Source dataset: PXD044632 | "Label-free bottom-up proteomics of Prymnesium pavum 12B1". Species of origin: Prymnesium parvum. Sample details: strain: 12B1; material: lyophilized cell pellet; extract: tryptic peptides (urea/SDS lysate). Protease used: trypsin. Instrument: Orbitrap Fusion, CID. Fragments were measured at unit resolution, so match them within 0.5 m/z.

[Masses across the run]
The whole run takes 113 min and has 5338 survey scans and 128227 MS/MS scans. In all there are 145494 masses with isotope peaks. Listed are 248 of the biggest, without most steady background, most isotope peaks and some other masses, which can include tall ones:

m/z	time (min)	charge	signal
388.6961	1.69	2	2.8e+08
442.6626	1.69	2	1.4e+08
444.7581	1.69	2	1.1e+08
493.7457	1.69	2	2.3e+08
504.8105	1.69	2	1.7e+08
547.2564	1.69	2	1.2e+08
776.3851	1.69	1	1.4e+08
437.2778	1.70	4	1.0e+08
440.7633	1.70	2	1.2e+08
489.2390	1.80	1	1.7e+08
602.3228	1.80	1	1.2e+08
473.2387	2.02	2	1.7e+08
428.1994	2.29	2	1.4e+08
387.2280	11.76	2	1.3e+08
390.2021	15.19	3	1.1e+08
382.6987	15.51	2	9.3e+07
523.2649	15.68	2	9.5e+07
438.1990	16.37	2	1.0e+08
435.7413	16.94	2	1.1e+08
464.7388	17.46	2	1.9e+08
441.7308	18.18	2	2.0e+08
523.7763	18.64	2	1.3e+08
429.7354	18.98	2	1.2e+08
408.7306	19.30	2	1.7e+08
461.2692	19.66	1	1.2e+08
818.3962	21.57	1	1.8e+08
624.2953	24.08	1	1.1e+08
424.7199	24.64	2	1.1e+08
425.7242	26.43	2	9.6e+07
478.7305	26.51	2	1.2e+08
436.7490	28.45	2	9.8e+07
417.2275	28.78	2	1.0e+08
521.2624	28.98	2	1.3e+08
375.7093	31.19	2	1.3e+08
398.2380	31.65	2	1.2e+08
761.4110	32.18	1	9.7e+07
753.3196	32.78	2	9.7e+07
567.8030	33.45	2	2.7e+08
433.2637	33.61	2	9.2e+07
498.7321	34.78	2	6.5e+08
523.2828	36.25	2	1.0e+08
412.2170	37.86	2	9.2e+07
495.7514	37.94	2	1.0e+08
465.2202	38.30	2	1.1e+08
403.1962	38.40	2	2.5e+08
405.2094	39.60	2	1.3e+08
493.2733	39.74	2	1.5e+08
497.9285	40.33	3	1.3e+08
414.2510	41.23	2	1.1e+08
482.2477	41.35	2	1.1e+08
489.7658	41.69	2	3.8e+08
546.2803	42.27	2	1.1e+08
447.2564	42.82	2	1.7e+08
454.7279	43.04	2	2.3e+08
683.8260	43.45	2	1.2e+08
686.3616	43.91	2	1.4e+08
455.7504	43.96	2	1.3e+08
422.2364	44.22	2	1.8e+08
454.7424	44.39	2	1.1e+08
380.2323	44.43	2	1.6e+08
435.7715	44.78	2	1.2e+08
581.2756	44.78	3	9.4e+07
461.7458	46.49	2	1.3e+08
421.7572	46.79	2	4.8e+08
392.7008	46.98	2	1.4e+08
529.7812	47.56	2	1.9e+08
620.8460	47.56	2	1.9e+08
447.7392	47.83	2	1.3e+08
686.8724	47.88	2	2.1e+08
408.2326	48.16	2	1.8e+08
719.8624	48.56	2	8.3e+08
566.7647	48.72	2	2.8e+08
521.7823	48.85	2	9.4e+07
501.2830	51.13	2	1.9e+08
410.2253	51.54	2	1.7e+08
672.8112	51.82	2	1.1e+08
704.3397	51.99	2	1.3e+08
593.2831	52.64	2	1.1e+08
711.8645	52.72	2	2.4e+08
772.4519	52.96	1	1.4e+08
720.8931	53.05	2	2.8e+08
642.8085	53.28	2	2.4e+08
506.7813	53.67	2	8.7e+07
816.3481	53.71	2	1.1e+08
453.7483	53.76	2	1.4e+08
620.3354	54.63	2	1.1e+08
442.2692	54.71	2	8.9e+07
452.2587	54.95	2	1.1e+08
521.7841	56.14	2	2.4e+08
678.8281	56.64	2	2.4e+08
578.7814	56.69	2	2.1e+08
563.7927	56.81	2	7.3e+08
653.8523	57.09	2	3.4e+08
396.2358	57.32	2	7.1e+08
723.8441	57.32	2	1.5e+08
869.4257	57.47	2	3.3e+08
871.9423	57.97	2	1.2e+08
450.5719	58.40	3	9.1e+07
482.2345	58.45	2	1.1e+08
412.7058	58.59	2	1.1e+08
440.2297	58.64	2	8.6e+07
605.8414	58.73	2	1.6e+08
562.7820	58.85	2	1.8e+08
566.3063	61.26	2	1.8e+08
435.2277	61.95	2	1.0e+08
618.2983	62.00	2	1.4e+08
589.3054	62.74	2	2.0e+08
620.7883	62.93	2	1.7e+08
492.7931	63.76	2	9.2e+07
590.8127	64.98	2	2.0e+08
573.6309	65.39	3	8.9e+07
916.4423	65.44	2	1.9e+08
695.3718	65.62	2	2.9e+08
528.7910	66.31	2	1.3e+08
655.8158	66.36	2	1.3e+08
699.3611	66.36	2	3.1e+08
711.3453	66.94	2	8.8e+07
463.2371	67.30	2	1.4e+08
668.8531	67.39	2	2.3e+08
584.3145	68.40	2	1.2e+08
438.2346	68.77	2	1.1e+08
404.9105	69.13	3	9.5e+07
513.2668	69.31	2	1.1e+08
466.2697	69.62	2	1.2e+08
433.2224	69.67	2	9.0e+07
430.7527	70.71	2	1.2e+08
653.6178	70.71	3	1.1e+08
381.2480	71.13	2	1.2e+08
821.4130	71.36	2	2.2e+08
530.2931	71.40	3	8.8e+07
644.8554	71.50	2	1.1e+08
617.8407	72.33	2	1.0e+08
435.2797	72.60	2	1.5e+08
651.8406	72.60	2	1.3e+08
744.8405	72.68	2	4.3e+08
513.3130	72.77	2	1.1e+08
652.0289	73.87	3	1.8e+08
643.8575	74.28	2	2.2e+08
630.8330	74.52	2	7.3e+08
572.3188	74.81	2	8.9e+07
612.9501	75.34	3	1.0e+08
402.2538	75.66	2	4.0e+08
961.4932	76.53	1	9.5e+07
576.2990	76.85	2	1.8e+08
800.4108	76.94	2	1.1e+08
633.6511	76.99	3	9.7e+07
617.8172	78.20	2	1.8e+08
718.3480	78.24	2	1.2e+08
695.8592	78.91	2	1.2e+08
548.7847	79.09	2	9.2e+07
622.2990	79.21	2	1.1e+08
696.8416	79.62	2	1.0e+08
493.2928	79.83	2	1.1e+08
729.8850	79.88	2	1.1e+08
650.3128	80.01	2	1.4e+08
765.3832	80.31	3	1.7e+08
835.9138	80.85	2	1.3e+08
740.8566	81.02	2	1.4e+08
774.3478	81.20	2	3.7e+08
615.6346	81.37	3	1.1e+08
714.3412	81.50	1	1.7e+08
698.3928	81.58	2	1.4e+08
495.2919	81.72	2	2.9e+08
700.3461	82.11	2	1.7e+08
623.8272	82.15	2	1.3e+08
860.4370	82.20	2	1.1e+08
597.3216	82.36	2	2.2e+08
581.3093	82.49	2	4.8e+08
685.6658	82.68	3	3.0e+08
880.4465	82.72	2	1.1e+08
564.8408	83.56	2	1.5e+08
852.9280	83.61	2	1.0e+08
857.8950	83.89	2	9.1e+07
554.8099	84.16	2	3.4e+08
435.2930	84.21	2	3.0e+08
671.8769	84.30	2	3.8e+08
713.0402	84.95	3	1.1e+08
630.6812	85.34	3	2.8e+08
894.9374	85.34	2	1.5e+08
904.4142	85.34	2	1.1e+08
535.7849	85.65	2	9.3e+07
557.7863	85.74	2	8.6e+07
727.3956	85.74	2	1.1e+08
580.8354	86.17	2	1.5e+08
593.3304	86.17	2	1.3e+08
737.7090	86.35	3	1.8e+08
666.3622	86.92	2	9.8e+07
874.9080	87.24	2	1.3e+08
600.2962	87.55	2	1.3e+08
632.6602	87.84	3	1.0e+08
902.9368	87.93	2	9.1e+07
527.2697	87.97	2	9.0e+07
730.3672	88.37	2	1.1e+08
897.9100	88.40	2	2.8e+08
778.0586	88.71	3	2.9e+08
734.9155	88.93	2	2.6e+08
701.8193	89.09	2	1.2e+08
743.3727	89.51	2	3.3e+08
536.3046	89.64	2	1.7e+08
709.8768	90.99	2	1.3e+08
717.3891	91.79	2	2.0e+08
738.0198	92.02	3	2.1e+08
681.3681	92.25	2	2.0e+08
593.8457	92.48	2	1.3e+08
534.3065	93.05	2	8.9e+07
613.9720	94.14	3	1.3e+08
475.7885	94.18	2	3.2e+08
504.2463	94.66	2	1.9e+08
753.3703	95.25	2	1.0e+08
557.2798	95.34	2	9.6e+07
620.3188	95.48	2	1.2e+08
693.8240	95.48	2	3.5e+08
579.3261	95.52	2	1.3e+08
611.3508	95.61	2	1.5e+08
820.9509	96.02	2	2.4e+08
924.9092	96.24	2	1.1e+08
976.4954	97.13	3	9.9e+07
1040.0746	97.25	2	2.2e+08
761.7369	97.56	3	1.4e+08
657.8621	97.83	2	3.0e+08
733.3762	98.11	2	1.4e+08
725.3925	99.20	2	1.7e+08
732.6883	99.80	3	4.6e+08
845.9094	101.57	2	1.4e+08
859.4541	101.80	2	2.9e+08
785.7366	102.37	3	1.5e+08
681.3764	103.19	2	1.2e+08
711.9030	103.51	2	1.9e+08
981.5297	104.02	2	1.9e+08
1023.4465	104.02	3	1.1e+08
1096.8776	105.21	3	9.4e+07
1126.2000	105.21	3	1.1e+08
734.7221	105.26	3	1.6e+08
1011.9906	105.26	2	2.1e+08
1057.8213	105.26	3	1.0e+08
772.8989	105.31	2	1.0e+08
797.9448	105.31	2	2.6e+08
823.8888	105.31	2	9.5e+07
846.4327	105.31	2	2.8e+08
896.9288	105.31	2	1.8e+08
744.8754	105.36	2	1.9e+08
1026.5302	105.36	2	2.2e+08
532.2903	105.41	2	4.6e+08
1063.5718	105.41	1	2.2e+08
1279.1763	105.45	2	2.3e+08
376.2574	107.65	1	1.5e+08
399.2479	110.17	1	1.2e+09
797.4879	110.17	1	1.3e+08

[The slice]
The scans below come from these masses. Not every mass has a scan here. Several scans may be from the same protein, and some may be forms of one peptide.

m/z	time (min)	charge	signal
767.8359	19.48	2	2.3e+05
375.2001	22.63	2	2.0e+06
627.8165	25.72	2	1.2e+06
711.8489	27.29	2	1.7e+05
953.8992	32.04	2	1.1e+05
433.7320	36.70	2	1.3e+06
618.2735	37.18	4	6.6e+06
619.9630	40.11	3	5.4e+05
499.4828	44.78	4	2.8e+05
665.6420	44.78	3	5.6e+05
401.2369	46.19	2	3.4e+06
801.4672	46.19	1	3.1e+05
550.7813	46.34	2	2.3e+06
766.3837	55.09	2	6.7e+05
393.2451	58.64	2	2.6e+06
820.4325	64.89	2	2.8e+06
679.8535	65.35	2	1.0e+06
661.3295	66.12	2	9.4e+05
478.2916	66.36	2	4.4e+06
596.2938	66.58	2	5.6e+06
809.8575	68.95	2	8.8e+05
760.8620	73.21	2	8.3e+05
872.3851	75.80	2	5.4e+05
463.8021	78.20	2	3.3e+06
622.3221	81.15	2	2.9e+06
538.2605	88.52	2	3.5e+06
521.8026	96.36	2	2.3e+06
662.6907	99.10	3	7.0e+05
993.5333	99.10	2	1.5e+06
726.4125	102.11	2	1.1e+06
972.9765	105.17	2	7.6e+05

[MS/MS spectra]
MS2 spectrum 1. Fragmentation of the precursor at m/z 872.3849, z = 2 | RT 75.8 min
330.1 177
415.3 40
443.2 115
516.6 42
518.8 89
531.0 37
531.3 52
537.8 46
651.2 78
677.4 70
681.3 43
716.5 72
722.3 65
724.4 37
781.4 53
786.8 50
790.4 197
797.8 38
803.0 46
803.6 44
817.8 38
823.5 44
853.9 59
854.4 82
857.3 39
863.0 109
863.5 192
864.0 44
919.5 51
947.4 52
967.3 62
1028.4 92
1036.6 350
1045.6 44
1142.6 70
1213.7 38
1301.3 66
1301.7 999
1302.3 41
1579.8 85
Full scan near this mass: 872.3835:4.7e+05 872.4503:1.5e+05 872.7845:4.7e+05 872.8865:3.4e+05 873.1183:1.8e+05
Potential peptides: {"AEEIPMDELNAGPDDK": "90%"}
Protein: ubiquitinyl hydrolase 1 (AB1Y20_003766, A0AB34J5M5)
Interpreted peaks: 330.1 b3 | 443.2 b4 | 531.3 y5 | 716.5 y7 | 863.5 precursor-H2O++ | 1028.4 b9 | 1142.6 b10 | 1213.7 b11 | 1301.7 y12 | 1579.8 b15-H2O

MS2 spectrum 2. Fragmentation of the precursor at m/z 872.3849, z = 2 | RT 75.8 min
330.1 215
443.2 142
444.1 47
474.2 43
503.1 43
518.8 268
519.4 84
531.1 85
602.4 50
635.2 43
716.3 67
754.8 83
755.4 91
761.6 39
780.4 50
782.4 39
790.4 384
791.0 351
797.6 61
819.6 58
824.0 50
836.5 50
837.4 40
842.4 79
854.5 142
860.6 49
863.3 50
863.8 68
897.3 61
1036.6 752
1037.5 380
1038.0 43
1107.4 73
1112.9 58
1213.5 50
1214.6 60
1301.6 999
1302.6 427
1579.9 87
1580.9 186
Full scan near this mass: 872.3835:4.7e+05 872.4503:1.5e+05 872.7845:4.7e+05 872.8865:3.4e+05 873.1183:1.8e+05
Same precursor as scan 1 and at about the same time. Recurring here: that scan's b3, b4, b11, y5, y7 and y12.
Potential peptides: {"AEEIPMDELNAGPDDK": "90%"}
Protein: ubiquitinyl hydrolase 1 (AB1Y20_003766, A0AB34J5M5)
Interpreted peaks: 330.1 b3 | 443.2 b4 | 444.1 b4 M+1 | 474.2 y4 | 531.1 y5 | 602.4 y6 | 716.3 y7 | 863.3 precursor-H2O++ | 897.3 b8-H2O | 1213.5 b11 | 1301.6 y12 | 1302.6 y12 M+1 | 1579.9 b15-H2O

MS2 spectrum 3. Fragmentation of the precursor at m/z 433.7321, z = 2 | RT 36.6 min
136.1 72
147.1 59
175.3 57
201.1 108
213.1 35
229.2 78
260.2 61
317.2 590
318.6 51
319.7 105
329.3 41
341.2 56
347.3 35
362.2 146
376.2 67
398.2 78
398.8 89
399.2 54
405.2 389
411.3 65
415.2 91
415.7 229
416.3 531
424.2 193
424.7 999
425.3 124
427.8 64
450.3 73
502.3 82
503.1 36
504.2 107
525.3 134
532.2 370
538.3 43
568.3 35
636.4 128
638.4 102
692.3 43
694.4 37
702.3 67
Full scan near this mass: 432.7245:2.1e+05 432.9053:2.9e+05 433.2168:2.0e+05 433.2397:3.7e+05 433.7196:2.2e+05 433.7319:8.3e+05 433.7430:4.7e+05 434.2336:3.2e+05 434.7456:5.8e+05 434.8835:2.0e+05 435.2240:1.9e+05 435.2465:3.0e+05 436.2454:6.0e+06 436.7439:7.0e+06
Potential peptides: {"ETGYVGLK": "99%"}
Protein: ubiquitinyl hydrolase 1 (AB1Y20_003766, A0AB34J5M5)
Interpreted peaks: 136.1 immonium Y | 147.1 y1 | 213.1 b2-H2O | 317.2 y3 | 416.3 y4 | 424.7 precursor-H2O++ | 532.2 b5-H2O | 636.4 y6 | 692.3 a7 | 702.3 b7-H2O

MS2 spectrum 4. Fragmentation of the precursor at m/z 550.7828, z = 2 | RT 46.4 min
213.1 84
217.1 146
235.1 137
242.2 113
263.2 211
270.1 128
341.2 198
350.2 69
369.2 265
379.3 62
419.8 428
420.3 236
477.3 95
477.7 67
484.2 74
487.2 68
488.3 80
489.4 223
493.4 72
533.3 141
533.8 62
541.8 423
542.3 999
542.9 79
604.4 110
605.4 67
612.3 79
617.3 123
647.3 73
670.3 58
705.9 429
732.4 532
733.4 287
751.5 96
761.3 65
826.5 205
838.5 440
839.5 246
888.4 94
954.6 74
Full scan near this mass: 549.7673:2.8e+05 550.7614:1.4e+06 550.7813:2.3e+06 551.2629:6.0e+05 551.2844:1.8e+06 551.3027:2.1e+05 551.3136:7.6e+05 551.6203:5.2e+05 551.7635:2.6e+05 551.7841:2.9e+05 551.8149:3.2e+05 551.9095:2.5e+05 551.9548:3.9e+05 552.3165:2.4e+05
Potential peptides: {"FDSFDTIKK": "99%"}
Protein: Branched-chain-amino-acid transaminase (AB1Y20_015676, A0AB34K0Y0)
Interpreted peaks: 235.1 a2 | 263.2 b2 | 350.2 b3 | 419.8 y7++ | 477.3 y8++ | 489.4 y4 | 541.8 precursor-H2O++ | 604.4 y5 | 612.3 b5 | 751.5 y6 | 826.5 b7 | 838.5 y7 | 839.5 y7 M+1 | 954.6 b8

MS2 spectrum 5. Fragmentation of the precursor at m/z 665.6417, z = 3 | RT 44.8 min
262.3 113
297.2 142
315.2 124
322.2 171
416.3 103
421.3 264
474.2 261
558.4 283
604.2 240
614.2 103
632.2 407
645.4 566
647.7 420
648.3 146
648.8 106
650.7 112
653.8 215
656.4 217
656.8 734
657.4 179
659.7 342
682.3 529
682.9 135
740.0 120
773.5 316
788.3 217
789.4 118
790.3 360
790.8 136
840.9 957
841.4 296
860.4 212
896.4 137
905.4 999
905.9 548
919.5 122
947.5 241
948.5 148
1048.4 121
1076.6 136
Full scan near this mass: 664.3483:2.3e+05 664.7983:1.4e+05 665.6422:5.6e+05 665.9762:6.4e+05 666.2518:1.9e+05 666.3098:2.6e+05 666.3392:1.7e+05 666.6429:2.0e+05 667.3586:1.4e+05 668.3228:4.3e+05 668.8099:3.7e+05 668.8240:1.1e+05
Potential peptides: {"GKETTDGVMESSQSHVFR": "99%"}
Protein: ornithine carbamoyltransferase (AB1Y20_003734, A0AB34J7E8)
Interpreted peaks: 297.2 b3-H2O | 315.2 b3 | 322.2 y2 | 416.3 b4 | 421.3 y3 | 558.4 y4 | 604.2 y10++ or y16+++ | 632.2 b6 | 645.4 y5 | 653.8 y11++ | 659.7 precursor-H2O+++ | 682.3 y12++ | 740.0 y13++ | 773.5 y6 | 788.3 b15++ or b8 | 790.3 y14++ | 840.9 y15++ | 860.4 y7 | 905.4 y16++ | 919.5 b9 | 947.5 y8 | 948.5 y8 M+1 | 1048.4 b10 | 1076.6 y9

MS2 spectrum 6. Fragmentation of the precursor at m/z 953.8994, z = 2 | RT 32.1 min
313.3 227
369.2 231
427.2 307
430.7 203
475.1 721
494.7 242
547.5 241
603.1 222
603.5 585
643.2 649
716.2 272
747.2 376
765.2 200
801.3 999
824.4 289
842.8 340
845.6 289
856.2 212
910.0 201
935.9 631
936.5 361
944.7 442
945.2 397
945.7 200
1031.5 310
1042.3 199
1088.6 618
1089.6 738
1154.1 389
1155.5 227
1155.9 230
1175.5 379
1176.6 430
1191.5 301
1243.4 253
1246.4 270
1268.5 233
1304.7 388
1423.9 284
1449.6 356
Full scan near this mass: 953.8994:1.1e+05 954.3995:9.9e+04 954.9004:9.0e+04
Potential peptides: {"EGSGGGSEASGGEEIGAGGEGR": "90%"}
Protein: Peroxisomal membrane protein PEX14 (AB1Y20_002702, A0AB34JCI9)
Interpreted peaks: 313.3 b4-H2O | 427.2 b6-H2O | 475.1 y5 | 603.5 y7 | 643.2 b8-H2O | 716.2 y8 | 801.3 b10-H2O | 845.6 y9 | 944.7 precursor-H2O++ | 1031.5 y11 | 1088.6 y12 | 1175.5 y13 | 1191.5 b14 | 1246.4 y14 | 1304.7 b15

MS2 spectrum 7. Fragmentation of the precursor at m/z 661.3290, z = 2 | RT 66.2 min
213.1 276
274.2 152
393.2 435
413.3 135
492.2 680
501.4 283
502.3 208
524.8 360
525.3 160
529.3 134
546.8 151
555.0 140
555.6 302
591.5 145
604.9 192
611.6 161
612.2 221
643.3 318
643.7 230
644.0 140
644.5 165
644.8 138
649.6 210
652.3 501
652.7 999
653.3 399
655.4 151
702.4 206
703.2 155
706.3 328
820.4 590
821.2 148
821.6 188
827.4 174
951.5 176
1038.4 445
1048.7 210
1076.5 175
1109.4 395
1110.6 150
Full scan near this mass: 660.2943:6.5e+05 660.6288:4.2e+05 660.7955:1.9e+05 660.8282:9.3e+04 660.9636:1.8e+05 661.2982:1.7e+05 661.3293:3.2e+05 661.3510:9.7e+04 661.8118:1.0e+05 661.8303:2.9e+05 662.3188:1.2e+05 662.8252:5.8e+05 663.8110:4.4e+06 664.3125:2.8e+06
Potential peptides: {"VLASMNDVVM[Oxidation]AR": "99%"}
Protein: ornithine carbamoyltransferase (AB1Y20_003734, A0AB34J7E8)
Interpreted peaks: 213.1 b2 | 393.2 y3 | 492.2 y4 | 555.6 y10++ | 591.5 y5 | 652.7 precursor-H2O++ | 706.3 y6 | 820.4 y7 | 821.2 y7 M+1 | 951.5 y8 | 1038.4 y9 | 1076.5 b10 | 1109.4 y10 | 1110.6 y10 M+1

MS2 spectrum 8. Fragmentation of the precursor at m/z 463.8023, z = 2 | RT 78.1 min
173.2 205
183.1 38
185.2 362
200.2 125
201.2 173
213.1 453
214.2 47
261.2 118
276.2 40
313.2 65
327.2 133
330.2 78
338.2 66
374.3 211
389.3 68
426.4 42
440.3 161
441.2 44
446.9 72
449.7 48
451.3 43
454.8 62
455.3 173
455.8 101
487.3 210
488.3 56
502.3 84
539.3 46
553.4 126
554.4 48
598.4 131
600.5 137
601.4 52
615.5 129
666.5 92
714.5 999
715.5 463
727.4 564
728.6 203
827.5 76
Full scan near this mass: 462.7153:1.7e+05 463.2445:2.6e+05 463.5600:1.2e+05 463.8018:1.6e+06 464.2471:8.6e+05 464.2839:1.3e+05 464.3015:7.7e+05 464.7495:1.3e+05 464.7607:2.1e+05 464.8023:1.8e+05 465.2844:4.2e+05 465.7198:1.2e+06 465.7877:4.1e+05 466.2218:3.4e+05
Potential peptides: {"VLNLLLNK": "99%"}
Protein: ubiquitinyl hydrolase 1 (AB1Y20_003766, A0AB34J5M5)
Interpreted peaks: 185.2 a2 | 213.1 b2 | 261.2 y2 | 327.2 b3 | 374.3 y3 | 440.3 b4 | 441.2 b4 M+1 | 454.8 precursor-H2O++ | 455.8 precursor-NH3++ | 487.3 y4 | 488.3 y4 M+1 | 553.4 b5 | 554.4 b5 M+1 | 600.5 y5 | 601.4 y5 M+1 | 666.5 b6 | 714.5 y6 | 715.5 y6 M+1 | 827.5 y7

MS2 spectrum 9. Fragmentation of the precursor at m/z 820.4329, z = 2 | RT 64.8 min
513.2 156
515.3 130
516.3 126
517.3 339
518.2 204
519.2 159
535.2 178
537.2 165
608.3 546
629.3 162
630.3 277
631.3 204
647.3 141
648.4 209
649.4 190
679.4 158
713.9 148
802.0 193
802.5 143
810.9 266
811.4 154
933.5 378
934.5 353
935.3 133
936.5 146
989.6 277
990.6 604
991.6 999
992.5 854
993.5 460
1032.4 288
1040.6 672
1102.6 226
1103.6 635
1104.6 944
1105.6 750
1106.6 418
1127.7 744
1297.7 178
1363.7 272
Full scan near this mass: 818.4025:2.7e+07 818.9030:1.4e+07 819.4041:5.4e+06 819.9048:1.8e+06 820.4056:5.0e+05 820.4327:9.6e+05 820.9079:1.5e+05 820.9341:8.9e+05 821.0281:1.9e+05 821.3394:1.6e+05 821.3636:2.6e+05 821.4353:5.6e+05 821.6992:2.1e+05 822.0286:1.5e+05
Potential peptides: {"VNEGISPTYAPPAPVK": "90%"}
Protein: ubiquitinyl hydrolase 1 (AB1Y20_003766, A0AB34J5M5)
Interpreted peaks: 513.2 b5 | 608.3 y6 | 679.4 y7 | 713.9 y14++ | 811.4 precursor-H2O++ | 1032.4 b10 | 1040.6 y10 | 1127.7 y11 | 1297.7 b13 or y13

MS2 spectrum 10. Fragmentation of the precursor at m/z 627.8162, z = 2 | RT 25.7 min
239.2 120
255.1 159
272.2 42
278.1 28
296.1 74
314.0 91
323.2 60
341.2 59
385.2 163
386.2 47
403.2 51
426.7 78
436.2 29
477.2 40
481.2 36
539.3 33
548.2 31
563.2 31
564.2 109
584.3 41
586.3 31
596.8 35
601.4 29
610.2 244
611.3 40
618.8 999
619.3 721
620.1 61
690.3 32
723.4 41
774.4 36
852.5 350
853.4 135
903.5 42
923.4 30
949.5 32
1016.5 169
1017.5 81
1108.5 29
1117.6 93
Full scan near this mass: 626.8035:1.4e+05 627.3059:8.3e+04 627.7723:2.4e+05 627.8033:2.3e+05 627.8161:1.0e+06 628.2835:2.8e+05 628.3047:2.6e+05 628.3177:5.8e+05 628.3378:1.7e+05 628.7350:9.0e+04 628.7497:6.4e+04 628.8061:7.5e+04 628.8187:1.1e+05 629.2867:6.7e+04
Potential peptides: {"HTLELEQQEK": "99%"}
Protein: ubiquitinyl hydrolase 1 (AB1Y20_003766, A0AB34J5M5)
Interpreted peaks: 239.2 b2 | 481.2 b4 | 618.8 precursor-H2O++ | 723.4 b6 | 774.4 y6 | 903.5 y7 | 1016.5 y8 | 1017.5 y8 M+1 | 1108.5 b9 | 1117.6 y9

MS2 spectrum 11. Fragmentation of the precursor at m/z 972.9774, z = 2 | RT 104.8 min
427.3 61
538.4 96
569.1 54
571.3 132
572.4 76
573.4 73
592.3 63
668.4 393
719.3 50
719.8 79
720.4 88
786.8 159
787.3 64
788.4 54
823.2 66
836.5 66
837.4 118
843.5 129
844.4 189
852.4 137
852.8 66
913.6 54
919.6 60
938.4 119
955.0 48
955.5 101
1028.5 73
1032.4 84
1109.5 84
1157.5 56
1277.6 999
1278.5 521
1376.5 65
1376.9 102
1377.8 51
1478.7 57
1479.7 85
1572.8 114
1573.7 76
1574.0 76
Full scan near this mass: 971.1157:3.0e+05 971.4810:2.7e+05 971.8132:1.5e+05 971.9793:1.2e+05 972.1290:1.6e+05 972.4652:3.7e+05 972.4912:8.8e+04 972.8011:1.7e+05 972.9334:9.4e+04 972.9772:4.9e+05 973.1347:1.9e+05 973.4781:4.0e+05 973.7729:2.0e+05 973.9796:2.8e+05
Potential peptides: {"LQMPVVPAPM[Oxidation]FDEALDR": "90%"}
Protein: Branched-chain-amino-acid transaminase (AB1Y20_015676, A0AB34K0Y0)
Interpreted peaks: 668.4 b6 | 786.8 y14++ | 836.5 b8 | 843.5 y15-H2O++ | 852.4 y15++ | 1109.5 y9 | 1277.6 y11 | 1278.5 y11 M+1 | 1376.9 y12 | 1377.8 y12 M+1 | 1572.8 y14 | 1573.7 y14 M+1

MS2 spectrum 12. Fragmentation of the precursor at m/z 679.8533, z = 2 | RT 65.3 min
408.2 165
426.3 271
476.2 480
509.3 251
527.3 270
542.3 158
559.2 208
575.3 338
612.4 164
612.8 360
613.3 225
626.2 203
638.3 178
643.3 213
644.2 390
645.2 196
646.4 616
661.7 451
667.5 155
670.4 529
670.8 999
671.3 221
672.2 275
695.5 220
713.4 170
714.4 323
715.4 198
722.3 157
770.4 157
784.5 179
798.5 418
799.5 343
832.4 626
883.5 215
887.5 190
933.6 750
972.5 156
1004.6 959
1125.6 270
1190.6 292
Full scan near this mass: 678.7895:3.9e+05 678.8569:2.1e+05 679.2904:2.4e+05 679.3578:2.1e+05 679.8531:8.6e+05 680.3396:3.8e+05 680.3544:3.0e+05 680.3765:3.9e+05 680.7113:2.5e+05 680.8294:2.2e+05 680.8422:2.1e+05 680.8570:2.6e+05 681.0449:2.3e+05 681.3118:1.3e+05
Potential peptides: {"APSVATWAVNQSK": "99%"}
Protein: CRAL-TRIO domain-containing protein (AB1Y20_017555, A0AB34JKK3)
Interpreted peaks: 408.2 b5-H2O | 426.3 b5 | 476.2 y4 | 509.3 b6-H2O | 527.3 b6 | 575.3 y5 | 644.2 y12++ | 646.4 y6 | 670.8 precursor-H2O++ | 695.5 b7-H2O | 713.4 b7 | 784.5 b8 | 832.4 y7 | 883.5 b9 | 933.6 y8 | 1004.6 y9 | 1125.6 b11 | 1190.6 y11

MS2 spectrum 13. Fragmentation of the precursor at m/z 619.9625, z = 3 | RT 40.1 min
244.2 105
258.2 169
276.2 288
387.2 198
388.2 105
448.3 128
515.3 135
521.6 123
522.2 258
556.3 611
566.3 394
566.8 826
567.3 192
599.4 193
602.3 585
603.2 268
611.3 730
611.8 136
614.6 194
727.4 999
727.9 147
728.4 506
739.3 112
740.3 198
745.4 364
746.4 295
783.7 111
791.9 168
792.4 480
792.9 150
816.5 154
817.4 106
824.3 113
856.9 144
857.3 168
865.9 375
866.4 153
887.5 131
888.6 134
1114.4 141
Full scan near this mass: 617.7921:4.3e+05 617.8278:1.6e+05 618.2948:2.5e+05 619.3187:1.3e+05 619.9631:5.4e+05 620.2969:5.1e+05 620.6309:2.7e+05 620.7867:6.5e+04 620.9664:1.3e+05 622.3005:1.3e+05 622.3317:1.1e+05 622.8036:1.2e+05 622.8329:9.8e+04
Potential peptides: {"KGEAEPDPFAAPKDEEK": "99%"}
Protein: Translocation protein SEC62 (AB1Y20_014822, A0AB34JYK9)
Interpreted peaks: 258.2 b5++ or y2-H2O | 276.2 y2 | 387.2 y3-H2O | 515.3 b5 | 522.2 b10++ | 566.8 y10++ | 727.4 b7 or b14++ | 745.4 y6 | 792.4 b15++ | 816.5 y7 | 824.3 b8 | 887.5 y8

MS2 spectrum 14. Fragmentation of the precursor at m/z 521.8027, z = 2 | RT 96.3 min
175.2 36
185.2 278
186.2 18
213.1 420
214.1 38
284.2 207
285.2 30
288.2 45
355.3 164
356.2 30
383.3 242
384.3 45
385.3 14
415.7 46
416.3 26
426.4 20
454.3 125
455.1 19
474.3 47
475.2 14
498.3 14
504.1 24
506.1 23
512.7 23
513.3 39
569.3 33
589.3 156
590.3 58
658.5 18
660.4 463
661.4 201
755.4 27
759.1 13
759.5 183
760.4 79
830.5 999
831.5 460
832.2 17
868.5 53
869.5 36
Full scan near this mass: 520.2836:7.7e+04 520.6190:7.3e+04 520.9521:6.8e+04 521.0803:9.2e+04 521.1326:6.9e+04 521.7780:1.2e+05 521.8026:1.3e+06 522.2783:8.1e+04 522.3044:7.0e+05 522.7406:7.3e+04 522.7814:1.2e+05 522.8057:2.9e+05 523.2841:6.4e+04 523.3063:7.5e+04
Potential peptides: {"LVAVADWLR": "99%"}
Protein: Translocation protein SEC62 (AB1Y20_014822, A0AB34JYK9)
Interpreted peaks: 175.2 y1 | 185.2 a2 | 213.1 b2 | 284.2 b3 | 288.2 y2 | 355.3 a4 | 383.3 b4 | 384.3 b4 M+1 | 415.7 y7++ | 426.4 a5 | 454.3 b5 | 455.1 b5 M+1 | 474.3 y3 | 475.2 y3 M+1 | 512.7 precursor-H2O++ | 569.3 b6 | 589.3 y4 | 590.3 y4 M+1 | 660.4 y5 | 661.4 y5 M+1 | 755.4 b7 | 759.5 y6 | 760.4 y6 M+1 | 830.5 y7 | 831.5 y7 M+1 | 868.5 b8 | 869.5 b8 M+1

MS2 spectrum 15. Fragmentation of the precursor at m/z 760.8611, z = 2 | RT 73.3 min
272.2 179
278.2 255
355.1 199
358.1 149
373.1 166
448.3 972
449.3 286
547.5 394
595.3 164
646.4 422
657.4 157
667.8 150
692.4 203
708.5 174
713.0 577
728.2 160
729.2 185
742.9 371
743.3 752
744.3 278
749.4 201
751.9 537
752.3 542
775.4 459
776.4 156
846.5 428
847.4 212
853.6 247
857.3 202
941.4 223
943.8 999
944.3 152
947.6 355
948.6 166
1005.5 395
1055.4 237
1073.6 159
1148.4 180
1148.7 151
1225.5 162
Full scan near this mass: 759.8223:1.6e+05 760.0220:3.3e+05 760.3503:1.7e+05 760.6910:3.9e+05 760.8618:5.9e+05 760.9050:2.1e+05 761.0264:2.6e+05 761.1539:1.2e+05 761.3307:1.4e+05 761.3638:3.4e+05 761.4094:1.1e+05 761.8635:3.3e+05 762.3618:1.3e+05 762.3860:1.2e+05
Potential peptides: {"EGGESNTAEVVGLMK": "99%"}
Protein: Amidase domain-containing protein (AB1Y20_007345, A0AB34IWY3)
Interpreted peaks: 278.2 y2 | 355.1 b4-H2O | 373.1 b4 | 448.3 y4 | 449.3 y4 M+1 | 547.5 y5 | 646.4 y6 | 667.8 y13++ | 728.2 b8-H2O | 752.3 precursor-H2O++ | 775.4 y7 | 776.4 y7 M+1 | 846.5 y8 | 847.4 y8 M+1 | 857.3 b9-H2O | 947.6 y9 | 948.6 y9 M+1 | 1055.4 b11-H2O | 1073.6 b11 | 1148.7 y11 | 1225.5 b13-H2O

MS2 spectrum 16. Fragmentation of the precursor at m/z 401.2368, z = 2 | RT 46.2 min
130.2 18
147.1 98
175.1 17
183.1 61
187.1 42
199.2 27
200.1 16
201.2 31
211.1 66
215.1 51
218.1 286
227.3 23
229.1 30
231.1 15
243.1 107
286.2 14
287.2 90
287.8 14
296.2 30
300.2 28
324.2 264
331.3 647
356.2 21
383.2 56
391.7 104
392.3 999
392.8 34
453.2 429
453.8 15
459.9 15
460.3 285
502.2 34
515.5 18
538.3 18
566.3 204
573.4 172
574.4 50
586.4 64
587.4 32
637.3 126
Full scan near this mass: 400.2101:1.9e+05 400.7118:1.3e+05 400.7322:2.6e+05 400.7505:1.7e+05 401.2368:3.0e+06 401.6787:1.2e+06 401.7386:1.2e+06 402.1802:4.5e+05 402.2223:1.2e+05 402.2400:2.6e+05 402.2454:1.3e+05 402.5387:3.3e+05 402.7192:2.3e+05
Potential peptides: {"EVLELAK": "90%"}
Protein: ornithine carbamoyltransferase (AB1Y20_003734, A0AB34J7E8)
Interpreted peaks: 147.1 y1 | 211.1 b2-H2O | 218.1 y2 | 229.1 b2 | 287.2 y5++ | 324.2 b3-H2O | 331.3 y3 | 392.3 precursor-H2O++ | 453.2 b4-H2O | 460.3 y4 | 566.3 b5-H2O | 573.4 y5 | 574.4 y5 M+1 | 637.3 b6-H2O

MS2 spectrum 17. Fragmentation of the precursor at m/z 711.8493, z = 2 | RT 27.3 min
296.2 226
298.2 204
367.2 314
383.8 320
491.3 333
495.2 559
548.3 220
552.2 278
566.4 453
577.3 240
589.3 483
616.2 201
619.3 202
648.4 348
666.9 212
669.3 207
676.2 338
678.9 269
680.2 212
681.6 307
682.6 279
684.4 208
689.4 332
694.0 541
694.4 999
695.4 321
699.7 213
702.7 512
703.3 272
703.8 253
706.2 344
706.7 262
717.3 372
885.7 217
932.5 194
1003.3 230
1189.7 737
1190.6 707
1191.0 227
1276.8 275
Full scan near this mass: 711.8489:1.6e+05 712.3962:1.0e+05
Potential peptides: {"[Formyl]-GARPGAPAPEAADSK": "60%"}
Protein: Translocation protein SEC62 (AB1Y20_014822, A0AB34JYK9), if the peptide is right
Interpreted peaks: 296.2 b3-NH3 | 491.3 y5 | 669.3 y14++ | 702.7 precursor-H2O++ | 706.2 b8 | 717.3 y7 | 885.7 y9 | 932.5 b10 | 1189.7 b13 | 1276.8 b14

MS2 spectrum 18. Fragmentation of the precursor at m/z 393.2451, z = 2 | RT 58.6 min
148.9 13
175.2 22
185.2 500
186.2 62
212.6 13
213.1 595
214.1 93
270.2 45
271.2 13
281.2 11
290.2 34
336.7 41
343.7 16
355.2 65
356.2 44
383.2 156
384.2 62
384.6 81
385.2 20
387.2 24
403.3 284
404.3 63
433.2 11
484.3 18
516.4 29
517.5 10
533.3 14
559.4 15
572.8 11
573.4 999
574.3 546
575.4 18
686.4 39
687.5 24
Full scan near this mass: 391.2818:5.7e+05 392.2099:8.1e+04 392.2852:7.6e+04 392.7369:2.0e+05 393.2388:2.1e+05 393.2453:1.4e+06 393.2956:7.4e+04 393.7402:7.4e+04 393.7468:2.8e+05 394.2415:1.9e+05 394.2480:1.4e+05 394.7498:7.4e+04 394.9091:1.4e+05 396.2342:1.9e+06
Potential peptides: unknown

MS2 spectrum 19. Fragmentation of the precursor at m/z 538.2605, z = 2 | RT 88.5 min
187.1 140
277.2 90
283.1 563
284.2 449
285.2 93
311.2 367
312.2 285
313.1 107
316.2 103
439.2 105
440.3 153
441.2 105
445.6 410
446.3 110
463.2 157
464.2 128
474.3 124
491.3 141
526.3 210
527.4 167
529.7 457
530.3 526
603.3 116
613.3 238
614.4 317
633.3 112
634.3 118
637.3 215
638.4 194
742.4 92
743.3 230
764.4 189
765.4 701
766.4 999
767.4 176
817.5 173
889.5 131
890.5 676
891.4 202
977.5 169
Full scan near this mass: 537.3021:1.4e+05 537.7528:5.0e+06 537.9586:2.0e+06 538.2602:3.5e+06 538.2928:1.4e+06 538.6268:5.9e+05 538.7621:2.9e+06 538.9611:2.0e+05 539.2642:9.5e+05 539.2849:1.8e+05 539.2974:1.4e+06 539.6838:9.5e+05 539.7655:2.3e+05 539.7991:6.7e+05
Potential peptides: {"VSFESGFFR": "90%"}
Protein: ornithine carbamoyltransferase (AB1Y20_003734, A0AB34J7E8)
Interpreted peaks: 187.1 b2 | 316.2 b3-H2O | 445.6 y7++ | 463.2 b4 | 526.3 y4 | 529.7 precursor-H2O++ | 613.3 y5 | 742.4 y6 | 889.5 y7

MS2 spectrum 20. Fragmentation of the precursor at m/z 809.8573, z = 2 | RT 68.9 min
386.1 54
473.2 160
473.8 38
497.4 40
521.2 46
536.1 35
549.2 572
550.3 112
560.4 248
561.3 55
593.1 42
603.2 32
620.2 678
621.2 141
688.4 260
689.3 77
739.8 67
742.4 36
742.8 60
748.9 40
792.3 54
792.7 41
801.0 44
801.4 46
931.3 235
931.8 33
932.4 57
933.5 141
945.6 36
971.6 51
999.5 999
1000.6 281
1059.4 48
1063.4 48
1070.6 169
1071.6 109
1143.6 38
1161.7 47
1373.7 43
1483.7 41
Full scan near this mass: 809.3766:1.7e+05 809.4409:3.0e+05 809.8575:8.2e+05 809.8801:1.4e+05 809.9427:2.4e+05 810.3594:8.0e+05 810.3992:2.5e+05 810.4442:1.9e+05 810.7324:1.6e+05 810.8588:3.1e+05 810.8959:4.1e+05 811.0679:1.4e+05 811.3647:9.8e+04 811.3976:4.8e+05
Potential peptides: {"C[Pyro-carbamidomethyl]AGNYAPDVQPSSAAK": "35%"}
Protein: Branched-chain-amino-acid transaminase (AB1Y20_015676, A0AB34K0Y0), if the peptide is right
Interpreted peaks: 386.1 b4 | 521.2 a5 | 549.2 b5 | 550.3 b5 M+1 | 560.4 y6 | 561.3 y6 M+1 | 603.2 b6-NH3 | 620.2 b6 | 621.2 b6 M+1 | 688.4 y7 | 801.0 precursor-H2O++ | 931.3 b9 | 999.5 y10 | 1000.6 y10 M+1 | 1059.4 b10 | 1070.6 y11 | 1071.6 y11 M+1 | 1373.7 a14

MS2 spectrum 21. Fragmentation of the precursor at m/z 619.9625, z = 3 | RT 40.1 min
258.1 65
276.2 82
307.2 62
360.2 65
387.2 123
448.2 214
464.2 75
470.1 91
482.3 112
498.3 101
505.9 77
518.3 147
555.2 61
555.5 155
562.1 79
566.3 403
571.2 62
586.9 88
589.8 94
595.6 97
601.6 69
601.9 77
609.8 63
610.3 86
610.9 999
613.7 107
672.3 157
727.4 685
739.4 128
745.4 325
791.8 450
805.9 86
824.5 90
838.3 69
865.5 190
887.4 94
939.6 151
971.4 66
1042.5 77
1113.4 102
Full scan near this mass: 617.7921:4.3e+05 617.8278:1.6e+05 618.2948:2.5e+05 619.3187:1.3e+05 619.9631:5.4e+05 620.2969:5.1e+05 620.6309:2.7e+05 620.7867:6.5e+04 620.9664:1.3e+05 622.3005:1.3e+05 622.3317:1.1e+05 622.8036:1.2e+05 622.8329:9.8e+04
Same precursor as scan 13 and at about the same time. Recurring here: that scan's b8, y2, y6 and y8.
Potential peptides: {"KGEAEPDPFAAPKDEEK": "99%"}
Protein: Translocation protein SEC62 (AB1Y20_014822, A0AB34JYK9)
Interpreted peaks: 276.2 y2 | 387.2 y3-H2O | 498.3 b5-NH3 | 566.3 y10++ | 672.3 y12++ | 727.4 b7 or b14++ | 745.4 y6 | 791.8 b15++ | 824.5 b8 | 865.5 y16++ | 887.4 y8 | 971.4 b9 | 1042.5 b10 | 1113.4 b11

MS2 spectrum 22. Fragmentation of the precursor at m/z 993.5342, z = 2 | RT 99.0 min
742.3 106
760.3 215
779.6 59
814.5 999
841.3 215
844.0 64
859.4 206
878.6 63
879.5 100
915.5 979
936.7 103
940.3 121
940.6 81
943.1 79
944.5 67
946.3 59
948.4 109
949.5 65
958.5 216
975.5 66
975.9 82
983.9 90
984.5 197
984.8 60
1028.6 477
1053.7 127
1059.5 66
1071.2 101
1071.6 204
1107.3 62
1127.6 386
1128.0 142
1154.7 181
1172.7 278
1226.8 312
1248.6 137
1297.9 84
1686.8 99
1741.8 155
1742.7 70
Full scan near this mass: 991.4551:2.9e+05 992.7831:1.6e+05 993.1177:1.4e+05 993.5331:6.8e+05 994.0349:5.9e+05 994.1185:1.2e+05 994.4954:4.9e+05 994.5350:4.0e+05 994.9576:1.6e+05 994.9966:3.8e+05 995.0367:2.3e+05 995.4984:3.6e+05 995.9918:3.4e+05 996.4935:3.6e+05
Potential peptides: {"EVAAC[Carbamidomethyl]GTAVVLTPIQSLTR": "90%"}
Protein: Branched-chain-amino-acid transaminase (AB1Y20_015676, A0AB34K0Y0)
Interpreted peaks: 742.3 b8-H2O | 760.3 b8 | 814.5 y7 | 841.3 b9-H2O | 844.0 y16++ | 859.4 b9 | 879.5 y17++ | 915.5 y8 | 940.6 b10-H2O | 958.5 b10 | 984.5 precursor-H2O++ | 1028.6 y9 | 1053.7 b11-H2O | 1071.6 b11 | 1127.6 y10 | 1154.7 b12-H2O | 1172.7 b12 | 1226.8 y11 | 1297.9 y12 | 1686.8 y16

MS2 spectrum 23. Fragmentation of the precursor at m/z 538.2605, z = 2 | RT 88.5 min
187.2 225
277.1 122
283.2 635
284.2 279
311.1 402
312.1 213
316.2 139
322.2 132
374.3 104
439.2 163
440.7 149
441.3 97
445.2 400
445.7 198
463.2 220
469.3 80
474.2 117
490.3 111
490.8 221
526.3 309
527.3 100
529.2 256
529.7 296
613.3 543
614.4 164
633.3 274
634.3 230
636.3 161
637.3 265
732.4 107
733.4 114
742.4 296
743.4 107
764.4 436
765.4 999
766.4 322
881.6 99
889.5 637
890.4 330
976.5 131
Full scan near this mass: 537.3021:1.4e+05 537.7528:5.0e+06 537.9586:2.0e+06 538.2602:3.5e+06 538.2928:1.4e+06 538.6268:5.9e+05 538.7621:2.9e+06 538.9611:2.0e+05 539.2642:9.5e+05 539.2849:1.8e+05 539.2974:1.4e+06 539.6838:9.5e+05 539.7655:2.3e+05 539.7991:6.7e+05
Same precursor as scan 19 and at about the same time. Recurring here: that scan's b2, b4, y4, y5, y6 and y7.
Potential peptides: {"VSFESGFFR": "99%"}
Protein: ornithine carbamoyltransferase (AB1Y20_003734, A0AB34J7E8)
Interpreted peaks: 187.2 b2 | 316.2 b3-H2O | 322.2 y2 | 445.2 y7++ or b4-H2O | 463.2 b4 | 469.3 y3 | 526.3 y4 | 527.3 y4 M+1 | 529.2 precursor-H2O++ | 613.3 y5 | 614.4 y5 M+1 | 742.4 y6 | 743.4 y6 M+1 | 889.5 y7 | 890.4 y7 M+1 | 976.5 y8

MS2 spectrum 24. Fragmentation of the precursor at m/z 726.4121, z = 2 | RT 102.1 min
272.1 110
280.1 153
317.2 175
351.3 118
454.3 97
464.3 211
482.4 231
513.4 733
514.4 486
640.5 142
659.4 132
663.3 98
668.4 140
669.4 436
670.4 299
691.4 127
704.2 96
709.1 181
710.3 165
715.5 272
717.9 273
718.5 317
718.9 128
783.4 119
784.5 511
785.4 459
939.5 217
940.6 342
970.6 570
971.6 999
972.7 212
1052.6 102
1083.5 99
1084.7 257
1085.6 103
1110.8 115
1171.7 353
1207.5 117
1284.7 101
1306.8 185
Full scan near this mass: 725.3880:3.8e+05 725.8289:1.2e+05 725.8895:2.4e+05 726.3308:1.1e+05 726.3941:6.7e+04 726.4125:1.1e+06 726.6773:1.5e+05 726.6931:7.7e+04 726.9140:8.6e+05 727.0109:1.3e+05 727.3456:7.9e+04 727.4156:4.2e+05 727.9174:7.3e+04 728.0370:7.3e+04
Potential peptides: {"APLSLWDGVPVAVK": "90%"}
Protein: Amidase domain-containing protein (AB1Y20_007345, A0AB34IWY3)
Interpreted peaks: 317.2 y3 | 351.3 b4-H2O | 454.3 a5 | 464.3 b5-H2O | 482.4 b5 | 513.4 y5 | 640.5 a6 | 668.4 b6 | 669.4 y7 | 783.4 b7 | 784.5 y8 | 939.5 b9 | 970.6 y9 | 1083.5 y10

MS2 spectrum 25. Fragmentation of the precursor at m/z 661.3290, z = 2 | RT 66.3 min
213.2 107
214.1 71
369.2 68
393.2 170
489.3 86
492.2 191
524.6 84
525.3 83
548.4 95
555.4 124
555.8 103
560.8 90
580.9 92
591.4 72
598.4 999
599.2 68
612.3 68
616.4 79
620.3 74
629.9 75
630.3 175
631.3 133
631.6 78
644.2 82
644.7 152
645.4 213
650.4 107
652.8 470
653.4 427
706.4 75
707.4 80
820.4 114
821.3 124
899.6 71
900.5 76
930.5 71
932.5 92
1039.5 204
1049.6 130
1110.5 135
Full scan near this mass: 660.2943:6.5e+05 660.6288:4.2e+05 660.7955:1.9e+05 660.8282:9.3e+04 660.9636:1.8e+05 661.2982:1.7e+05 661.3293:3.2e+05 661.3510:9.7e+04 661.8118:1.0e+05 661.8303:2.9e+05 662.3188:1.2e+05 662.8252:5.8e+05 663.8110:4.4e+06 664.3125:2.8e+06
Same precursor as scan 7 and at about the same time. Recurring here: scan 7's b2, y3, y4, y5, y6, y7 and y10++.
Potential peptides: {"VLASMNDVVM[Oxidation]AR": "99%"}
Protein: ornithine carbamoyltransferase (AB1Y20_003734, A0AB34J7E8)
Interpreted peaks: 213.2 b2 | 393.2 y3 | 492.2 y4 | 555.4 y10++ | 591.4 y5 | 598.4 b6-H2O | 616.4 b6 | 652.8 precursor-H2O++ | 706.4 y6 | 820.4 y7

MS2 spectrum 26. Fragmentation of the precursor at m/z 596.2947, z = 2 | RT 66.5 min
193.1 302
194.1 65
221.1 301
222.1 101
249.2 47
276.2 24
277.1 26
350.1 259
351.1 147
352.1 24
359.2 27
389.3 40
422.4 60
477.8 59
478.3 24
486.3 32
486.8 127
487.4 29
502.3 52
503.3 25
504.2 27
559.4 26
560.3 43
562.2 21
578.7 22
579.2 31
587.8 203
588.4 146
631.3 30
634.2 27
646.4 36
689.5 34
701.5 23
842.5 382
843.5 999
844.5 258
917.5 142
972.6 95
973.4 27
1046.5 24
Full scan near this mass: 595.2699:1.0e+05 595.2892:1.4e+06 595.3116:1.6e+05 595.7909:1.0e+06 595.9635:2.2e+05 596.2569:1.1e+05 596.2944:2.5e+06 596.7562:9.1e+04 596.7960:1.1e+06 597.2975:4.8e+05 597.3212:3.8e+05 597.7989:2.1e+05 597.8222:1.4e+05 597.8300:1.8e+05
Potential peptides: {"GYEPDAGLLEK": "99%"}
Protein: ornithine carbamoyltransferase (AB1Y20_003734, A0AB34J7E8)
Interpreted peaks: 193.1 a2 | 221.1 b2 | 276.2 y2 | 350.1 b3 | 389.3 y3 | 486.3 y9++ | 502.3 y4 | 559.4 y5 | 562.2 b5 | 842.5 y8

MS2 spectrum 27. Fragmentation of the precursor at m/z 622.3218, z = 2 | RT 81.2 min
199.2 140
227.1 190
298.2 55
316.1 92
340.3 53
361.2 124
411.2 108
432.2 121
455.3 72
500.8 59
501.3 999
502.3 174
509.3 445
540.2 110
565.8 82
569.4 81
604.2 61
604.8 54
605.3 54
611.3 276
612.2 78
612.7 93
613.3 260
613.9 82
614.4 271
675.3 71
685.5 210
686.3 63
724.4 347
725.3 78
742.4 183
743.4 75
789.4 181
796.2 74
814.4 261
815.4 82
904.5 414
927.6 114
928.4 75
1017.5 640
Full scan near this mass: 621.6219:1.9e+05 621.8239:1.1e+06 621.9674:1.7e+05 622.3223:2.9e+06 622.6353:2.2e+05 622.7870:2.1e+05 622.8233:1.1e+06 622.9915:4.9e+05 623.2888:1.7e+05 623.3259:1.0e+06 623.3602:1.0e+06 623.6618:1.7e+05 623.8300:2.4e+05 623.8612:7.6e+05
Potential peptides: {"LLLDNNEAWR": "99%"}
Protein: Amidase domain-containing protein (AB1Y20_007345, A0AB34IWY3)
Interpreted peaks: 199.2 a2 | 227.1 b2 | 340.3 b3 | 361.2 y2 | 432.2 y3 | 455.3 b4 | 509.3 y8++ | 565.8 y9++ | 569.4 b5 | 613.3 precursor-H2O++ | 675.3 y5 | 789.4 y6 | 904.5 y7 | 1017.5 y8

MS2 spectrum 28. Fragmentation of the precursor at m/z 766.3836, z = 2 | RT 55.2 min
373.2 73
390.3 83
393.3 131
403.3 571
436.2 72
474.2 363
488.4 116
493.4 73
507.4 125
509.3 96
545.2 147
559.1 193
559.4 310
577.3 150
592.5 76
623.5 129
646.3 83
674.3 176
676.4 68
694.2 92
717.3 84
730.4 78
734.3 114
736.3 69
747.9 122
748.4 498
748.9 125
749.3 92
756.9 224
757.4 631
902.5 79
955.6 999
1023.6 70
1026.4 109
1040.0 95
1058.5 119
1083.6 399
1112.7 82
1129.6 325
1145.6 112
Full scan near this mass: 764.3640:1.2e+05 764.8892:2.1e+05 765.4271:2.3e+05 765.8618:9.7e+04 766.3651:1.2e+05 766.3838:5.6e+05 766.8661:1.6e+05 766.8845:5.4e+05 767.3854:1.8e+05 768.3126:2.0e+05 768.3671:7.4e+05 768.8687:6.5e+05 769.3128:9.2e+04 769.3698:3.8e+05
Potential peptides: {"LATYGAPQNAAAPMR": "99%"}
Protein: LamG-like jellyroll fold domain-containing protein (AB1Y20_007187, A0AB34IWN5)
Interpreted peaks: 403.3 y3 | 474.2 y4 | 545.2 y5 | 559.4 b6-H2O | 577.3 b6 | 646.3 a7 | 674.3 b7 | 730.4 y7 | 757.4 precursor-H2O++ | 955.6 y9 | 1026.4 y10 | 1058.5 b11 | 1083.6 y11 | 1129.6 b12

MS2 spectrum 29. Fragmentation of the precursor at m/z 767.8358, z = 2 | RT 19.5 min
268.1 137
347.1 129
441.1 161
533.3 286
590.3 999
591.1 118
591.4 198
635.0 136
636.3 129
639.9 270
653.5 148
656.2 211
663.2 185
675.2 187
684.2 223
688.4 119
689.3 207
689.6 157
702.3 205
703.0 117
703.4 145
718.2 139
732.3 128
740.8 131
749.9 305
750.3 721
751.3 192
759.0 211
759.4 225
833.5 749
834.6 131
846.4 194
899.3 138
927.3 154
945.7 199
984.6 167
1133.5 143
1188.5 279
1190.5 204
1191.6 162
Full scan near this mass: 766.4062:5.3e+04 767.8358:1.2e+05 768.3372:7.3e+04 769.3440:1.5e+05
Potential peptides: {"GEASGGGGEGSVGGETAR": "99%"}
Protein: Peroxisomal membrane protein PEX14 (AB1Y20_002702, A0AB34JCI9)
Interpreted peaks: 441.1 b6-H2O | 533.3 y5 | 590.3 y6 | 591.1 y6 M+1 | 684.2 b9-H2O | 689.3 y7 | 702.3 b9 | 759.0 precursor-H2O++ | 833.5 y9 | 834.6 y9 M+1 | 846.4 b11 | 1133.5 y13 | 1188.5 b15 | 1190.5 y14 | 1191.6 y14 M+1

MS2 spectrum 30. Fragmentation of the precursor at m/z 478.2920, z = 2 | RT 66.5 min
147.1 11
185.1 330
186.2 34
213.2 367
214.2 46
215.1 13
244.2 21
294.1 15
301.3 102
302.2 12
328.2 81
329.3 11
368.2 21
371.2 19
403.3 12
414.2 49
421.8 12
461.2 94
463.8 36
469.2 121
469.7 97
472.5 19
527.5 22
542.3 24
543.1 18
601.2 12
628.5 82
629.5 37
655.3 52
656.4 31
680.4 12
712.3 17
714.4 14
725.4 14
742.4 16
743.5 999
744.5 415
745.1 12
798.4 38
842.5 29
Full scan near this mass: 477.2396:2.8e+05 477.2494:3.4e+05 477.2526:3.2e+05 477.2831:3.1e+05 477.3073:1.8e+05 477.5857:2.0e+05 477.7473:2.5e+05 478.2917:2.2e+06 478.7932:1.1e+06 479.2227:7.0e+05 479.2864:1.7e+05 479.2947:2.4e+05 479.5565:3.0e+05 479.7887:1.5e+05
Potential peptides: {"LVDTLLGPK": "99%"}
Protein: Translocation protein SEC62 (AB1Y20_014822, A0AB34JYK9)
Interpreted peaks: 147.1 y1 | 185.1 a2 | 213.2 b2 | 244.2 y2 | 301.3 y3 | 328.2 b3 | 414.2 y4 | 469.2 precursor-H2O++ | 527.5 y5 | 542.3 b5 | 628.5 y6 | 629.5 y6 M+1 | 655.3 b6 | 743.5 y7 | 744.5 y7 M+1 | 842.5 y8

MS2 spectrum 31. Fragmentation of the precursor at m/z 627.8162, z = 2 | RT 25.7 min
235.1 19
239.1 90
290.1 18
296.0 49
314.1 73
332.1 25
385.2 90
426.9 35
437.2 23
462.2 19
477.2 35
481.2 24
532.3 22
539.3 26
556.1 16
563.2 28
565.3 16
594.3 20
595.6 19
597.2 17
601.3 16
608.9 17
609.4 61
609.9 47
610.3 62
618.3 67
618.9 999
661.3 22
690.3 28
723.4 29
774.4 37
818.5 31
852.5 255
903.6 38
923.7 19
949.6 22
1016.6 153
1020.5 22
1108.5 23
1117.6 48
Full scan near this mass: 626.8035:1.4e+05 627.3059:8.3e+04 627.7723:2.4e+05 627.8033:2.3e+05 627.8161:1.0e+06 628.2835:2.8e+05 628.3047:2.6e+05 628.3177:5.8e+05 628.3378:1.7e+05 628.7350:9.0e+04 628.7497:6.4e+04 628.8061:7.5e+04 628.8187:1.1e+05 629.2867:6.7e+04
Same precursor as scan 10 and at about the same time. The peaks in common include scan 10's b2, b4, b6, b9, y6, y7, y8 and y9.
Potential peptides: {"HTLELEQQEK": "99%"}
Protein: ubiquitinyl hydrolase 1 (AB1Y20_003766, A0AB34J5M5)
Interpreted peaks: 239.1 b2 | 481.2 b4 | 532.3 y4 | 594.3 b5 | 618.9 precursor-H2O++ | 661.3 y5 | 723.4 b6 | 774.4 y6 | 903.6 y7 | 1016.6 y8 | 1108.5 b9 | 1117.6 y9

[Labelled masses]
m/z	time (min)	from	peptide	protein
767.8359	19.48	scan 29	GEASGGGGEGSVGGETAR	Peroxisomal membrane protein PEX14 (A0AB34JCI9)
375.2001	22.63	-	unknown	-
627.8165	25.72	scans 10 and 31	HTLELEQQEK	ubiquitinyl hydrolase 1 (A0AB34J5M5)
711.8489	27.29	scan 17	[Formyl]-GARPGAPAPEAADSK (uncertain)	Translocation protein SEC62 (A0AB34JYK9), if the peptide is right
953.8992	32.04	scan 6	EGSGGGSEASGGEEIGAGGEGR	Peroxisomal membrane protein PEX14 (A0AB34JCI9)
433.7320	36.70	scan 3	ETGYVGLK	ubiquitinyl hydrolase 1 (A0AB34J5M5)
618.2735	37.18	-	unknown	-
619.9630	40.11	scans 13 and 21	KGEAEPDPFAAPKDEEK	Translocation protein SEC62 (A0AB34JYK9)
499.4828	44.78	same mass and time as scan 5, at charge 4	GKETTDGVMESSQSHVFR	ornithine carbamoyltransferase (A0AB34J7E8)
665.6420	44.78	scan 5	GKETTDGVMESSQSHVFR	ornithine carbamoyltransferase (A0AB34J7E8)
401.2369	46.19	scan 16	EVLELAK	ornithine carbamoyltransferase (A0AB34J7E8)
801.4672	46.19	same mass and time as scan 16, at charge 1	EVLELAK	ornithine carbamoyltransferase (A0AB34J7E8)
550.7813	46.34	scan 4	FDSFDTIKK	Branched-chain-amino-acid transaminase (A0AB34K0Y0)
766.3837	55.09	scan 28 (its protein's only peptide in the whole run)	LATYGAPQNAAAPMR	LamG-like jellyroll fold domain-containing protein (A0AB34IWN5) (rests on one peptide)
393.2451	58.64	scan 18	unknown	-
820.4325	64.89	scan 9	VNEGISPTYAPPAPVK	ubiquitinyl hydrolase 1 (A0AB34J5M5)
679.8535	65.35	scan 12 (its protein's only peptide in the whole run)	APSVATWAVNQSK	CRAL-TRIO domain-containing protein (A0AB34JKK3) (rests on one peptide)
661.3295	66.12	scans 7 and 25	VLASMNDVVM[Oxidation]AR	ornithine carbamoyltransferase (A0AB34J7E8)
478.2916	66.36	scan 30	LVDTLLGPK	Translocation protein SEC62 (A0AB34JYK9)
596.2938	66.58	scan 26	GYEPDAGLLEK	ornithine carbamoyltransferase (A0AB34J7E8)
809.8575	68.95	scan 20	C[Pyro-carbamidomethyl]AGNYAPDVQPSSAAK (only a guess)	Branched-chain-amino-acid transaminase (A0AB34K0Y0), if the peptide is right
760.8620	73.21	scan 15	EGGESNTAEVVGLMK	Amidase domain-containing protein (A0AB34IWY3)
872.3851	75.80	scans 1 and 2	AEEIPMDELNAGPDDK	ubiquitinyl hydrolase 1 (A0AB34J5M5)
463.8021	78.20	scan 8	VLNLLLNK	ubiquitinyl hydrolase 1 (A0AB34J5M5)
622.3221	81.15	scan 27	LLLDNNEAWR	Amidase domain-containing protein (A0AB34IWY3)
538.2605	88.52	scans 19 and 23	VSFESGFFR	ornithine carbamoyltransferase (A0AB34J7E8)
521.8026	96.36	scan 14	LVAVADWLR	Translocation protein SEC62 (A0AB34JYK9)
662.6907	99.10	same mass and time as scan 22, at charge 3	EVAAC[Carbamidomethyl]GTAVVLTPIQSLTR	Branched-chain-amino-acid transaminase (A0AB34K0Y0)
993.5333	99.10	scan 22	EVAAC[Carbamidomethyl]GTAVVLTPIQSLTR	Branched-chain-amino-acid transaminase (A0AB34K0Y0)
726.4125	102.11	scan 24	APLSLWDGVPVAVK	Amidase domain-containing protein (A0AB34IWY3)
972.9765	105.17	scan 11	LQMPVVPAPM[Oxidation]FDEALDR	Branched-chain-amino-acid transaminase (A0AB34K0Y0)

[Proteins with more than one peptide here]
- Scans 1, 2, 3, 8, 9, 10 and 31: 5 peptides of ubiquitinyl hydrolase 1 (AB1Y20_003766, A0AB34J5M5). These scans cover residues 7-22, 190-197, 536-545, 951-958 and 1048-1063 of its 1182 residues.
- Scans 4, 11 and 22: 3 peptides of Branched-chain-amino-acid transaminase (AB1Y20_015676, A0AB34K0Y0). These scans cover residues 105-121, 294-312 and 319-327 of its 356 residues. Scan 20 may belong here too.
- Scans 5, 7, 16, 19, 23, 25 and 26: 5 peptides of ornithine carbamoyltransferase (AB1Y20_003734, A0AB34J7E8). These scans cover residues 53-59, 91-99, 125-136, 217-227 and 302-319 of its 341 residues.
- Scans 6 and 29: 2 peptides of Peroxisomal membrane protein PEX14 (AB1Y20_002702, A0AB34JCI9). These scans cover residues 190-207 and 212-233 of its 403 residues.
- Scans 13, 14, 21 and 30: 3 peptides of Translocation protein SEC62 (AB1Y20_014822, A0AB34JYK9). These scans cover residues 27-35, 62-70 and 340-356 of its 359 residues. Scan 17 may belong here too.
- Scans 15, 24 and 27: 3 peptides of Amidase domain-containing protein (AB1Y20_007345, A0AB34IWY3). These scans cover residues 80-89, 214-227 and 548-562 of its 639 residues.